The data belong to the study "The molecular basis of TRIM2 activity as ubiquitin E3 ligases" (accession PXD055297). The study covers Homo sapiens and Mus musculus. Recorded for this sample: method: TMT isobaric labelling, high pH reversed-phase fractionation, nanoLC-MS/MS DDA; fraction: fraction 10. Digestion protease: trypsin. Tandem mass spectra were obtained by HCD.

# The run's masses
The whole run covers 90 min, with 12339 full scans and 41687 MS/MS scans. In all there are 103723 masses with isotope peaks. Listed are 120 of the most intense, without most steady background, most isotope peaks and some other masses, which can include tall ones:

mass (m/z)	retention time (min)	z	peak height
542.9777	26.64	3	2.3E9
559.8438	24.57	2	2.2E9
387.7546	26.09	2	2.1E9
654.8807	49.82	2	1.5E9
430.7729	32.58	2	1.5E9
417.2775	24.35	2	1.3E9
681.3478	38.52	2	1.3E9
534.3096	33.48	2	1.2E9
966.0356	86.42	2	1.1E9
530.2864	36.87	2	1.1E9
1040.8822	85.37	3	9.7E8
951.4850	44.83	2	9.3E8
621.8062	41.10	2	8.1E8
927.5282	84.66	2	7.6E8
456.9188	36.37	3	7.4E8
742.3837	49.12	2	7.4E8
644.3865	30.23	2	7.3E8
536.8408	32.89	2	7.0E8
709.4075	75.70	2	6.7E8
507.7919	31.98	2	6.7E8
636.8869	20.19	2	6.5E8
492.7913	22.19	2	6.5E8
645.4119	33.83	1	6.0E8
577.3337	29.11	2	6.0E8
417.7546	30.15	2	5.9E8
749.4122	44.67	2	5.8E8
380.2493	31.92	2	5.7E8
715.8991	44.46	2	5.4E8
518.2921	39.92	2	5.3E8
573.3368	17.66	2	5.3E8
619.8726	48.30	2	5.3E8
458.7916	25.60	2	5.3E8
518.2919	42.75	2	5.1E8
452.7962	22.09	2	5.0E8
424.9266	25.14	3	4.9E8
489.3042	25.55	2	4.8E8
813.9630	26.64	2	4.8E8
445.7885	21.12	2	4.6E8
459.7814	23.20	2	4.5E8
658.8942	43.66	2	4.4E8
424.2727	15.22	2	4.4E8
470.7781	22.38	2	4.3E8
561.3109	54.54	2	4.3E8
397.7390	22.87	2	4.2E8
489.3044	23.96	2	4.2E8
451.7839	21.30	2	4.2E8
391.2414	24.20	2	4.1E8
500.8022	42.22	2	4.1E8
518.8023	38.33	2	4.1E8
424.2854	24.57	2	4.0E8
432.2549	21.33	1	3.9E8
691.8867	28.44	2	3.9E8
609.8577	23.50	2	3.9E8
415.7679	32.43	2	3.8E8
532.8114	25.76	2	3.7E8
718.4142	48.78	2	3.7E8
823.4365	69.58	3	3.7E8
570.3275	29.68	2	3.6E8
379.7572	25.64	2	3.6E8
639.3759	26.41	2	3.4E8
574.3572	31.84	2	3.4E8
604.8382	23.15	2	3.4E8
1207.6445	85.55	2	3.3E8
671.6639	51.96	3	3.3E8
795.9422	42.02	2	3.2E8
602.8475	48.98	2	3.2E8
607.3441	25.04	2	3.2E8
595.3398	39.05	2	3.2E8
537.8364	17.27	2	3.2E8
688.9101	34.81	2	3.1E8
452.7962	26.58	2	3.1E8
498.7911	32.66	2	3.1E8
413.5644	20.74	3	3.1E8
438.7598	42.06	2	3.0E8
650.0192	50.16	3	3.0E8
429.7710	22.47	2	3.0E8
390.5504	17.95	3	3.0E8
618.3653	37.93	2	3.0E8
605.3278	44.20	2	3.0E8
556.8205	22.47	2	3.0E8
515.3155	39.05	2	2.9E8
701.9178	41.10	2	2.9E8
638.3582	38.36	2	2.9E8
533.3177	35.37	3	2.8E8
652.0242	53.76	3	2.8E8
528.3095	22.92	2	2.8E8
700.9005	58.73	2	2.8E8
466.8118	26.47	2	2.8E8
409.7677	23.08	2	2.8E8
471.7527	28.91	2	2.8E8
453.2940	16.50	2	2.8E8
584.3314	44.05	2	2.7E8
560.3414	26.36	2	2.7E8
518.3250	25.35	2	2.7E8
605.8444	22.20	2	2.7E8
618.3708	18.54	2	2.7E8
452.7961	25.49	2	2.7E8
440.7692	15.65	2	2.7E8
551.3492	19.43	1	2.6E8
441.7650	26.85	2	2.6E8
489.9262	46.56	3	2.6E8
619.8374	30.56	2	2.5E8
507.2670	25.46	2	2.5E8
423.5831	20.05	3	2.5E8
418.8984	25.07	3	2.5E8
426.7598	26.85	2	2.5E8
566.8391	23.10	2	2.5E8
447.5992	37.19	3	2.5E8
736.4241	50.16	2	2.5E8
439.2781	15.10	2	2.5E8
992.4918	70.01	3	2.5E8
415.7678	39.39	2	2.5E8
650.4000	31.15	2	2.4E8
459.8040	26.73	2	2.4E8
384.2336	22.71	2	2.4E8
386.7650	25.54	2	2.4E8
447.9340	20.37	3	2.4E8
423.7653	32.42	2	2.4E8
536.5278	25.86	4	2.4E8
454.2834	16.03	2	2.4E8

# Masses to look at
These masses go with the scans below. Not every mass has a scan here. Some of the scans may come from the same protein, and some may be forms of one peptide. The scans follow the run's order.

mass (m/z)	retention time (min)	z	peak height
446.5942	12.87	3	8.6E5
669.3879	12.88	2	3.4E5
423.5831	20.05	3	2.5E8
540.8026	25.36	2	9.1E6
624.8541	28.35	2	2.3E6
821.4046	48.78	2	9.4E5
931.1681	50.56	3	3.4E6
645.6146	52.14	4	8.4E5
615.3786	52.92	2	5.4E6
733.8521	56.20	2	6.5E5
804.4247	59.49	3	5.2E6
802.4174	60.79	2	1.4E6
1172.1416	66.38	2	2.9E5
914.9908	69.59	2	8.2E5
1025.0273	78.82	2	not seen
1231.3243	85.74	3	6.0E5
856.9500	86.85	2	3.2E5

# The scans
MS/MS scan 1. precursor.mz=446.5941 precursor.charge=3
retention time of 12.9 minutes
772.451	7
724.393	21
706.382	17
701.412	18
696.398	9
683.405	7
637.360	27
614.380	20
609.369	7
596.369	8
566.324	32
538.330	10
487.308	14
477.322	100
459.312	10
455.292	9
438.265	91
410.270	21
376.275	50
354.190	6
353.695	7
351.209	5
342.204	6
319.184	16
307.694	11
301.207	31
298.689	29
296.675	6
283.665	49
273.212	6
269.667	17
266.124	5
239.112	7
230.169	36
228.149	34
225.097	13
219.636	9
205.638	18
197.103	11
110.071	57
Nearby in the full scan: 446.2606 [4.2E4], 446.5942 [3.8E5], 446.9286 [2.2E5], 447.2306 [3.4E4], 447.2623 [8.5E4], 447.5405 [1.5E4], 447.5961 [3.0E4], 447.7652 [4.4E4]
Peak labels: y2 477.322 | b2 438.265 | Imm-H 110.071 | y1 376.275 | b3^2 283.665 | tag ion 230.169 | b3 566.324 | b1 301.207 | y3-H2O^2 298.689 | b4 637.360 | b5 724.393 | a2 410.270 | y3 614.380 | y4 701.412 | b5-H2O 706.382 | b4^2 319.184 | SH internal 225.097 | SH-CO internal 197.103 | y3^2 307.694 | y2-H2O 459.312 | a3 538.330 | b2^2 219.636 | a5 696.398 | y3-H2O 596.369 | a4 609.369 | y4-H2O 683.405 | y5 772.451 | b5-H2O^2 353.695 | HT internal 239.112 | a1 273.212 | y4-H2O^2 342.204 | b5-NH3^2 354.190 | HQ internal 266.124 | y4^2 351.209
Putative IDs: {"[TMT6plex]-AHQASHTK[TMT6plex]": "99%"}
From: General transcription factor 3C polypeptide 1 (Gtf3c1, Q8K284)

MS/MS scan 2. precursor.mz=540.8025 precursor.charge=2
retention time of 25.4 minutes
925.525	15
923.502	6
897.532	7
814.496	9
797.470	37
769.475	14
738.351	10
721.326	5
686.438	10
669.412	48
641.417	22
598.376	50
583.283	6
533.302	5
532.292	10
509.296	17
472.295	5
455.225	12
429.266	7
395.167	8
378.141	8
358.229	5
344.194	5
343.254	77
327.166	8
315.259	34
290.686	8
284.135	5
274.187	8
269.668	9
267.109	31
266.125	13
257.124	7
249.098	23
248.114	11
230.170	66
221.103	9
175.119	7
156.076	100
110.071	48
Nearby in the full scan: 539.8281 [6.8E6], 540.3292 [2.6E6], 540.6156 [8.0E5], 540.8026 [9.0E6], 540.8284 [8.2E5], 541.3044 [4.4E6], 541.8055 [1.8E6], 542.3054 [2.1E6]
Peak labels: y1 156.076 | b1 343.254 | tag ion 230.170 | b4 598.376 | b5 669.412 | Imm-H 110.071 | b6 797.470 | a1 315.259 | y2-NH3 267.109 | a5 641.417 | b7 925.525 | a6 769.475 | y2-H2O 266.125 | PTGAQ internal 455.225 | y7 738.351 | parent-NH3^2 532.292 | PTGA internal 327.166 | y3-NH3 395.167 | a7 897.532 | QQ internal 257.124 | PTGAQQ internal 583.283 | y7-NH3 721.326 | y2 284.135
Putative IDs: {"[TMT6plex]-LPTGAQQH": "98%"}
From: General transcription factor 3C polypeptide 1 (Gtf3c1, Q8K284)

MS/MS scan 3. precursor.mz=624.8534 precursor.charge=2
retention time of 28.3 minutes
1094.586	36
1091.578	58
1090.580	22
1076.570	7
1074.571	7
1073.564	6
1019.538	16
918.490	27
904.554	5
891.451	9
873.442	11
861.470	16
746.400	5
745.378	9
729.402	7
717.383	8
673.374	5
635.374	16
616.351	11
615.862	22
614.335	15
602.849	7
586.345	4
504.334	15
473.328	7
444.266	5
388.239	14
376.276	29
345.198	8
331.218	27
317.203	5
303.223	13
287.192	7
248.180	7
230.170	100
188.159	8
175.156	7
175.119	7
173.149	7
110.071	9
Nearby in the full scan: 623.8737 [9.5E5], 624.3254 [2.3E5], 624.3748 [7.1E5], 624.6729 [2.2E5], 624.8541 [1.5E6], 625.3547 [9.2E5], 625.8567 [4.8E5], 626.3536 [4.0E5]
Peak labels: tag ion 230.170 | y1 376.276 | b1 331.218 | y6 918.490 | y3 635.374 | y5 861.470 | b4 614.335 | y2 504.334 | b2 388.239 | a1 303.223 | b6 873.442 | b5 745.378 | a5 717.383 | y4-H2O 746.400
Putative IDs: {"[TMT6plex]-TGPEMQK[TMT6plex]": "95%"}
From: Multiple inositol polyphosphate phosphatase 1 (Minpp1, Q9Z2L6)

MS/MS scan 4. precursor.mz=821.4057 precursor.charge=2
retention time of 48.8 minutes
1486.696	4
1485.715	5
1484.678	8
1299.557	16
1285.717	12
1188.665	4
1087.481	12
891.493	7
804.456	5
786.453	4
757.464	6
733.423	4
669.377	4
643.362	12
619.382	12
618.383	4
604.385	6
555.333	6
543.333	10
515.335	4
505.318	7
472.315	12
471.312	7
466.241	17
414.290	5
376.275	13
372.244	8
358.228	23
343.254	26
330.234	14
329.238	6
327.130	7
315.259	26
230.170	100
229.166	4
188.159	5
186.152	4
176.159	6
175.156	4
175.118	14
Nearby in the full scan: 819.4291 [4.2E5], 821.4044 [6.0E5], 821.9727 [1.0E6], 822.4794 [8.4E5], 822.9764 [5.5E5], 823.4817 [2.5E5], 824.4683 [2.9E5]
Peak labels: tag ion 230.170 | a1 315.259 | b1 343.254 | y3 466.241 | y10 1299.557 | y1 175.118 | y8 1087.481 | PDN internal 327.130 | b3 555.333 | b4 669.377
Putative IDs: {"[TMT6plex]-LPDNYTQDTW[Trp->Kynurenin]R": "90%"}
From: Cullin-4A (Cul4a, Q3TCH7)

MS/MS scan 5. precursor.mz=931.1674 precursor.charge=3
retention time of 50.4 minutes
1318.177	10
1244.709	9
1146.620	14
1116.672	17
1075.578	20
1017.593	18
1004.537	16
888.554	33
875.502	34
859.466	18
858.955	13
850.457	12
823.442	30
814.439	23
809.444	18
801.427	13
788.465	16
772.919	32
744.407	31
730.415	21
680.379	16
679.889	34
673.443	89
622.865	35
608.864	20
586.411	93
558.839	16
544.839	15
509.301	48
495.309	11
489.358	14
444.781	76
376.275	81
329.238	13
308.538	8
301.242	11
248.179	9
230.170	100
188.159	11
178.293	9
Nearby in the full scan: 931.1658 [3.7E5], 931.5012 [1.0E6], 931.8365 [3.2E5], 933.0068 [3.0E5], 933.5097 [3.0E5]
Peak labels: tag ion 230.170 | y3 586.411 | y4 673.443 | y1 376.275 | b4^2 444.781 | b5^2 509.301 | b7^2 622.865 | b8^2 679.889 | y6 875.502 | b4 888.554 | b10^2 772.919 | b9^2 744.407 | b11^2 823.442 | b11-H2O^2 814.439 | y8 1075.578 | b5 1017.593 | b6 1116.672 | y5 788.465 | b6^2 558.839 | y7 1004.537 | y9 1146.620 | y2 489.358 | b1 329.238 | b12^2 858.955 | a1 301.242
Putative IDs: {"[TMT6plex]-VSK[TMT6plex]DEVQNEGTAAESDSPLK[TMT6plex]": "99%"}
From: Cell cycle and apoptosis regulator protein 2 (Ccar2, Q8VDP4)

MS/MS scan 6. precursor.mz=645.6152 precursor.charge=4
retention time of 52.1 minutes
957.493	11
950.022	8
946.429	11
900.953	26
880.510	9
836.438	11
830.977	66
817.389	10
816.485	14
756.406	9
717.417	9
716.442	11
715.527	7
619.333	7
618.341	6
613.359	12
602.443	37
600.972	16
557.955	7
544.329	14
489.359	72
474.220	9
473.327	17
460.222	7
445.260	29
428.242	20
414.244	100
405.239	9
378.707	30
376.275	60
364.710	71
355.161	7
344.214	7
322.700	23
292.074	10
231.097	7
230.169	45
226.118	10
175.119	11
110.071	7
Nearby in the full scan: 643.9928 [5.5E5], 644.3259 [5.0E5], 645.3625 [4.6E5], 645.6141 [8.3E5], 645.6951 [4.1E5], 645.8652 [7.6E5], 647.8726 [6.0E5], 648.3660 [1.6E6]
Peak labels: y2 489.359 | y11^2 830.977 | y1 376.275 | tag ion 230.169 | y3 602.443 | b2 445.260 | b3 544.329 | y8^2 716.442 | b5-CH4SO 756.406 | y12^2 880.510 | y4 715.527
Putative IDs: {"[TMT6plex]-SQVM[Oxidation]EVGGDK[TMT6plex]DDEIILK[TMT6plex]": "90%"}
From: MKI67 FHA domain-interacting nucleolar phosphoprotein (Nifk, Q91VE6)

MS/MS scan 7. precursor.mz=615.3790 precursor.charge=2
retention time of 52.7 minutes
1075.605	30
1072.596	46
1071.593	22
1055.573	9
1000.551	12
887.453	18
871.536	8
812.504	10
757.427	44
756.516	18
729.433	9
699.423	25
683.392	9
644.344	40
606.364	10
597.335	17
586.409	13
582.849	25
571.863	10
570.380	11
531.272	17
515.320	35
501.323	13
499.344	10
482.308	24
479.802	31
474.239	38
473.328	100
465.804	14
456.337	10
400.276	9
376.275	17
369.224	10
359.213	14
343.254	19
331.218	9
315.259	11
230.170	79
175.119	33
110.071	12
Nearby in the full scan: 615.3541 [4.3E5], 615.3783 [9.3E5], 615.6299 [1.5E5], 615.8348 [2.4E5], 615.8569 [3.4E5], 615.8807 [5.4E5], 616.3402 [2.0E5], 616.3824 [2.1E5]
Peak labels: y2 473.328 | tag ion 230.170 | b5 757.427 | b4 644.344 | b2 474.239 | y5 756.516 | y1 376.275 | b1 359.213 | y3 586.409 | a1 331.218 | a5 729.433 | y6 871.536
Putative IDs: {"[TMT6plex]-EDGLLPK[TMT6plex]": "95%"}
From: Cell cycle and apoptosis regulator protein 2 (Ccar2, Q8VDP4)
Probable second peptide in the scan: [TMT6plex]-LINELNER, 2+, precursor 615.36. Ions: y1 175.119 | b2 456.337 | b3 570.380 | b4 699.423 | b5 812.504 | y7 887.453

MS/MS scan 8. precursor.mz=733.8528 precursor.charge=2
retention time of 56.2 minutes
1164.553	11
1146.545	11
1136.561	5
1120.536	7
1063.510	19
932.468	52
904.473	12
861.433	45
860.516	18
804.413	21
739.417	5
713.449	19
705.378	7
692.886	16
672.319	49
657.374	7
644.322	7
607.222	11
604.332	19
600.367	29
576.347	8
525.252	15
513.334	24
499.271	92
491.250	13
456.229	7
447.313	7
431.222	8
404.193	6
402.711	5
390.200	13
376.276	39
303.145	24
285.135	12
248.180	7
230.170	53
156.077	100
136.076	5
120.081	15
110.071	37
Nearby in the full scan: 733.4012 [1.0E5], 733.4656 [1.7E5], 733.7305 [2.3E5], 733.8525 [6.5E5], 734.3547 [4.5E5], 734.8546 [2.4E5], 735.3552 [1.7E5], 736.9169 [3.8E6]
Peak labels: y1 156.077 | tag ion 230.170 | b7 932.468 | b6 861.433 | Imm-H 110.071 | y2 303.145 | b5 804.413 | b8 1063.510 | b3 604.332 | Imm-F 120.081 | b2 491.250 | b1 390.200 | a7 904.473 | y2-H2O 285.135 | b9-H2O 1146.545 | b9 1164.553 | y3 404.193 | a9 1136.561
Putative IDs: {"[TMT6plex]-C[Carbamidomethyl]TLEAGAMTFH": "99%"}
From: Vesicle-trafficking protein SEC22b (Sec22b, O08547)

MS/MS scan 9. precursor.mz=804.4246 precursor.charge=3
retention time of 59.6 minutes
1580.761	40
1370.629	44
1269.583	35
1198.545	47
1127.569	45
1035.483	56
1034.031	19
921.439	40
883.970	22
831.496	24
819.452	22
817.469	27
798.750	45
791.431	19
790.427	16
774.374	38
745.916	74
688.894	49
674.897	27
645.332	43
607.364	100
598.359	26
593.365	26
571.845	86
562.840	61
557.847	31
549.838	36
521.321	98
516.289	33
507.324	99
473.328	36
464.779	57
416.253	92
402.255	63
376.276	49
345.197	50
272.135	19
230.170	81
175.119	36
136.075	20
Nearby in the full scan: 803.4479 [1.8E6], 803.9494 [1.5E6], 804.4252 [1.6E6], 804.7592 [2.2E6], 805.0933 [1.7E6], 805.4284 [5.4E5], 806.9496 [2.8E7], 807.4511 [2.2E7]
Peak labels: b7^2 607.364 | b5^2 521.321 | b3^2 416.253 | b6^2 571.845 | tag ion 230.170 | b9^2 745.916 | b6-H2O^2 562.840 | b4^2 464.779 | y8 1035.483 | b1 345.197 | b8^2 688.894 | y9 1198.545 | parent-NH3^3 798.750 | y11 1370.629 | y5 645.332 | y7 921.439 | y13 1580.761 | y6 774.374 | y1 175.119 | y10 1269.583 | y4 516.289 | b7-H2O^2 598.359 | b3 831.496 | b10^2 819.452 | b11^2 883.970 | Imm-Y 136.075 | y2-NH3 272.135 | y15^2 1034.031
Putative IDs: {"[TMT6plex]-DK[TMT6plex]EPLTAYNFEEQVNR": "99%"}
From: Multiple inositol polyphosphate phosphatase 1 (Minpp1, Q9Z2L6)

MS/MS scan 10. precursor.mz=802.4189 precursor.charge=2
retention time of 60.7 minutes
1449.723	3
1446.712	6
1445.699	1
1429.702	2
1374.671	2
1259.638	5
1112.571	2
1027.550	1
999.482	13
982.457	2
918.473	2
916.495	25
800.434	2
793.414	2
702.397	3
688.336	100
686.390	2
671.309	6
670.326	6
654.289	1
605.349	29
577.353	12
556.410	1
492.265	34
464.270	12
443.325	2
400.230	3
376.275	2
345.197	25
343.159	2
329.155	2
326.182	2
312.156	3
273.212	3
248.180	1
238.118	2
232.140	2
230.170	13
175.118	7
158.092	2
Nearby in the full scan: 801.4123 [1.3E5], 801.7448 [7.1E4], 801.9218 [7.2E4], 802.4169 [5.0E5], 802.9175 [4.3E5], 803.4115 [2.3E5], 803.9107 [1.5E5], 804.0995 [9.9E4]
Peak labels: y7 688.336 | b2 492.265 | b3 605.349 | b1 345.197 | b6 916.495 | y10 999.482 | tag ion 230.170 | a2 464.270 | a3 577.353 | y1 175.118 | y7-H2O 670.326 | y7-NH3 671.309 | y12 1259.638 | PVD internal 312.156 | b4 702.397 | y1-NH3 158.092 | y11 1112.571 | PSAS internal 343.159 | y3-NH3 329.155 | parent-H2O^2 793.414 | b12 1429.702 | y2 232.140 | y10-NH3 982.457
Putative IDs: {"[TMT6plex]-DFLPVDPSASNGR": "99%"}
From: Receptor-type tyrosine-protein phosphatase S (Ptprs, B0V2N1)

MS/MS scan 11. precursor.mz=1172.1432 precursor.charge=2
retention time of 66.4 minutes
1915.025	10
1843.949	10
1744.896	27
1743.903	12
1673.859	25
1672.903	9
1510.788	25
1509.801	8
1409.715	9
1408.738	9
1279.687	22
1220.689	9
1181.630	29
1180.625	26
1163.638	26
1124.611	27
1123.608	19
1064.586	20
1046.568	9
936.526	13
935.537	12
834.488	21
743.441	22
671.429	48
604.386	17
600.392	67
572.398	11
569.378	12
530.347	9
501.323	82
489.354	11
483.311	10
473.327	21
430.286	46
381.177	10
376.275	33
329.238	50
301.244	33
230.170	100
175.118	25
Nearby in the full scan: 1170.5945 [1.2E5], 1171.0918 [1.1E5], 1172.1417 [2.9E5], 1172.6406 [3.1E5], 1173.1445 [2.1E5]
Peak labels: tag ion 230.170 | b3 501.323 | b4 600.392 | b1 329.238 | b5 671.429 | b2 430.286 | a1 301.244 | y12+i 1181.630 | b9 1163.638 | y12 1180.625 | y1 175.118 | y13 1279.687 | y7 743.441 | b6 834.488 | a3 473.327 | b8 1064.586 | y11 1123.608 | y5 569.378 | b7 935.537 | y17 1743.903 | a4 572.398 | PGPE internal 381.177 | b3-H2O 483.311 | b10 1220.689 | y14 1408.738 | b8-H2O 1046.568 | y15 1509.801
Putative IDs: {"[TMT6plex]-VTAVAYTEVGPGPESSPVVVR": "99%"}
From: Receptor-type tyrosine-protein phosphatase S (Ptprs, B0V2N1)

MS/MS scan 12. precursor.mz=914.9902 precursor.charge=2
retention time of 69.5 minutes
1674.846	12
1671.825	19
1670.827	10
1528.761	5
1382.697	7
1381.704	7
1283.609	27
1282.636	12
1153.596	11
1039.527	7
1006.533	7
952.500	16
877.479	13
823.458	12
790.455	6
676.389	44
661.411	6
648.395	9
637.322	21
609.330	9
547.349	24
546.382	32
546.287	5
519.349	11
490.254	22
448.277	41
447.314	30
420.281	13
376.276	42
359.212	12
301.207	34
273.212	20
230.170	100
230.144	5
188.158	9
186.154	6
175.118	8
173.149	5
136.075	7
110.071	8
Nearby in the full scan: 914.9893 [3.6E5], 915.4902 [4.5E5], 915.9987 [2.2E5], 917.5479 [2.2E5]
Peak labels: tag ion 230.170 | b4 676.389 | y1 376.276 | b2 448.277 | b1 301.207 | y3 546.382 | y2 447.314 | b9 1283.609 | b3 547.349 | a1 273.212 | b6 952.500 | y6 877.479 | a2 420.281 | y9 1282.636 | b5 823.458 | y8 1153.596 | a3 519.349 | a4 648.395 | b7 1039.527 | y10+i 1382.697 | y7 1006.533 | y10 1381.704 | y4 661.411 | y5 790.455 | y11 1528.761
Putative IDs: {"[TMT6plex]-AFVEFESEDVAK[TMT6plex]": "99%"}
From: MKI67 FHA domain-interacting nucleolar phosphoprotein (Nifk, Q91VE6)

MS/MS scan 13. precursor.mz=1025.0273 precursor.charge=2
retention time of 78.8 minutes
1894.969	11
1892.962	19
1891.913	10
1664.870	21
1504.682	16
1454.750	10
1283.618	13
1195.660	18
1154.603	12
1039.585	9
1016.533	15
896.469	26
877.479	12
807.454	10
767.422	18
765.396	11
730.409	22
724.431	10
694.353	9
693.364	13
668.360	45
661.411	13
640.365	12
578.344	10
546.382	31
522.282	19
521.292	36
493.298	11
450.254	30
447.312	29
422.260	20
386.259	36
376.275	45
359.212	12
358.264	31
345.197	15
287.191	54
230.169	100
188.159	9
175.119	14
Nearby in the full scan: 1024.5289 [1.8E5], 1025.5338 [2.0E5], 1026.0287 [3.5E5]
Against scan 12, the neutral mass is about 220.07 Da heavier. Shared peaks include scan 12's y1, y2, y3, y4 and y6. Moved by the same mass: that scan's b1 to 521.292 (b3 here), b2 to 668.360 (b4 here), b3 to 767.422 (b5 here), b4 to 896.469 (b6 here).
Peak labels: tag ion 230.169 | b1 287.191 | y1 376.275 | b4 668.360 | b3 521.292 | y1-H2O 358.264 | y3 546.382 | b2 450.254 | y2 447.312 | b6 896.469 | a2 422.260 | b5 767.422 | y4 661.411 | a4 640.365 | y6 877.479 | a3 493.298
Putative IDs: {"[TMT6plex]-GYAFVEFESEDVAK[TMT6plex]": "99%"}
From: MKI67 FHA domain-interacting nucleolar phosphoprotein (Nifk, Q91VE6)

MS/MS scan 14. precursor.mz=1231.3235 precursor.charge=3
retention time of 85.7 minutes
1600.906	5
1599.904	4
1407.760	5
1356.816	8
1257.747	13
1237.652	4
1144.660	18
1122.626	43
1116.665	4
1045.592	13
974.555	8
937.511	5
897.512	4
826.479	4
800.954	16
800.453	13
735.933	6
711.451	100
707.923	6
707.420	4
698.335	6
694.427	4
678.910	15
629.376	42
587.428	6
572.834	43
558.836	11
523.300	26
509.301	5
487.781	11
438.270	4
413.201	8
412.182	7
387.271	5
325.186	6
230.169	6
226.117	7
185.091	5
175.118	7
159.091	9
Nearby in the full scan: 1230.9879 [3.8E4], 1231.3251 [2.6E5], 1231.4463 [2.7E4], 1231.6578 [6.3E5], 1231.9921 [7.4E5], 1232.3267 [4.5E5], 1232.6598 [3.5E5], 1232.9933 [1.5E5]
Peak labels: y6 711.451 | b6^2 572.834 | y10 1122.626 | b7^2 629.376 | b5^2 523.300 | b6 1144.660 | b11^2+i 800.954 | b8^2 678.910 | b5 1045.592 | b7 1257.747 | b11^2 800.453 | b4^2 487.781 | Imm-W 159.091 | b4 974.555 | b8 1356.816 | PSLD internal 413.201 | y1 175.118 | DPQA internal 412.182 | PQ internal 226.117 | PQV internal 325.186 | b10^2 735.933 | tag ion 230.169 | b1 587.428 | b9^2+i 707.923 | b11+i 1600.906 | y3 387.271 | y13 1407.760 | SP internal 185.091 | a6 1116.665 | b9^2 707.420 | y11 1237.652 | b11 1599.904 | y7 826.479 | y6-NH3 694.427 | PQVL internal 438.270 | y8 897.512
Putative IDs: {"[TMT6plex]-K[TMT6plex]EEEAVLVGGEWSPSLDGLDPQADPQVLVR": "99%"}
From: Cell cycle and apoptosis regulator protein 2 (Ccar2, Q8VDP4)

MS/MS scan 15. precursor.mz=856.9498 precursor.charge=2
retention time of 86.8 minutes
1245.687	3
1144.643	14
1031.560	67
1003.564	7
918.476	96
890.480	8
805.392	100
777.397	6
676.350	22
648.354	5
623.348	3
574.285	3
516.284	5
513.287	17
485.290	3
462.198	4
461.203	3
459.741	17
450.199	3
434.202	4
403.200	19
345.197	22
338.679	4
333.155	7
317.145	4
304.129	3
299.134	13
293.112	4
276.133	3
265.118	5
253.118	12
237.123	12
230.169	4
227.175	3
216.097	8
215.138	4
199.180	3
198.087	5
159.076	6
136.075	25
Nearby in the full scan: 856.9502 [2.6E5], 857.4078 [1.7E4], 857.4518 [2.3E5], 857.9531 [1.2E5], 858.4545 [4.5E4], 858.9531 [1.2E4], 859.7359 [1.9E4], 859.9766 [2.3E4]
Peak labels: b5 805.392 | b6 918.476 | b7 1031.560 | Imm-Y 136.075 | b1 345.197 | b4 676.350 | b3 513.287 | b8 1144.643 | TY-CO internal 237.123 | y2 253.118 | a6 890.480 | TGG internal 216.097 | a7 1003.564 | a5 777.397 | TG internal 159.076 | a4 648.354 | TY internal 265.118 | TGG-H2O internal 198.087 | IT internal 215.138 | tag ion 230.169 | TGGT internal 317.145 | YE internal 293.112 | PAYE internal 461.203 | b9 1245.687 | PAYEL internal 574.285 | y5-H2O 450.199 | LL-CO internal 199.180 | a3 485.290 | LL internal 227.175
Putative IDs: {"[TMT6plex]-DPAYELLITGGTYA": "99%"}
From: Tetraspanin-3 (Tspan3, Q9QY33)

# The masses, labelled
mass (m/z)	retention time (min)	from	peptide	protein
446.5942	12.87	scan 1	[TMT6plex]-AHQASHTK[TMT6plex]	Gtf3c1
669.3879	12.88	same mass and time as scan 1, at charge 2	[TMT6plex]-AHQASHTK[TMT6plex]	Gtf3c1
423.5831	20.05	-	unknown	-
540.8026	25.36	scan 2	[TMT6plex]-LPTGAQQH	Gtf3c1
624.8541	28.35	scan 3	[TMT6plex]-TGPEMQK[TMT6plex]	Minpp1
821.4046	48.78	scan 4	[TMT6plex]-LPDNYTQDTW[Trp->Kynurenin]R	Cul4a
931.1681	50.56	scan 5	[TMT6plex]-VSK[TMT6plex]DEVQNEGTAAESDSPLK[TMT6plex]	Ccar2
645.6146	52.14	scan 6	[TMT6plex]-SQVM[Oxidation]EVGGDK[TMT6plex]DDEIILK[TMT6plex]	Nifk
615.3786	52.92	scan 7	[TMT6plex]-EDGLLPK[TMT6plex]	Ccar2
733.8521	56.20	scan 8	[TMT6plex]-C[Carbamidomethyl]TLEAGAMTFH	Sec22b
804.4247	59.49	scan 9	[TMT6plex]-DK[TMT6plex]EPLTAYNFEEQVNR	Minpp1
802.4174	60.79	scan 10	[TMT6plex]-DFLPVDPSASNGR	Ptprs
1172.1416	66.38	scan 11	[TMT6plex]-VTAVAYTEVGPGPESSPVVVR	Ptprs
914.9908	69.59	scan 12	[TMT6plex]-AFVEFESEDVAK[TMT6plex]	Nifk
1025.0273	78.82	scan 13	[TMT6plex]-GYAFVEFESEDVAK[TMT6plex]	Nifk
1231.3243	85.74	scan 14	[TMT6plex]-K[TMT6plex]EEEAVLVGGEWSPSLDGLDPQADPQVLVR	Ccar2
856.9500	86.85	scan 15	[TMT6plex]-DPAYELLITGGTYA	Tspan3

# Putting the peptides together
- Scans 1 and 2: 2 peptides of General transcription factor 3C polypeptide 1 (Gtf3c1, Q8K284). These scans cover residues 231-238 and 1630-1637 of its 2101 residues.
- Scans 3 and 9: 2 peptides of Multiple inositol polyphosphate phosphatase 1 (Minpp1, Q9Z2L6). These scans cover residues 248-254 and 380-395 of its 481 residues.
- Scans 5, 7 and 14: 3 peptides of Cell cycle and apoptosis regulator protein 2 (Ccar2, Q8VDP4). These scans cover residues 353-382 and 596-622 of its 922 residues.
- Scans 6, 12 and 13: 3 peptides of MKI67 FHA domain-interacting nucleolar phosphoprotein (Nifk, Q91VE6). These scans cover residues 89-102 and 270-286 of its 317 residues.
- Scans 10 and 11: 2 peptides of Receptor-type tyrosine-protein phosphatase S (Ptprs, B0V2N1). These scans cover residues 171-183 and 681-701 of its 1907 residues.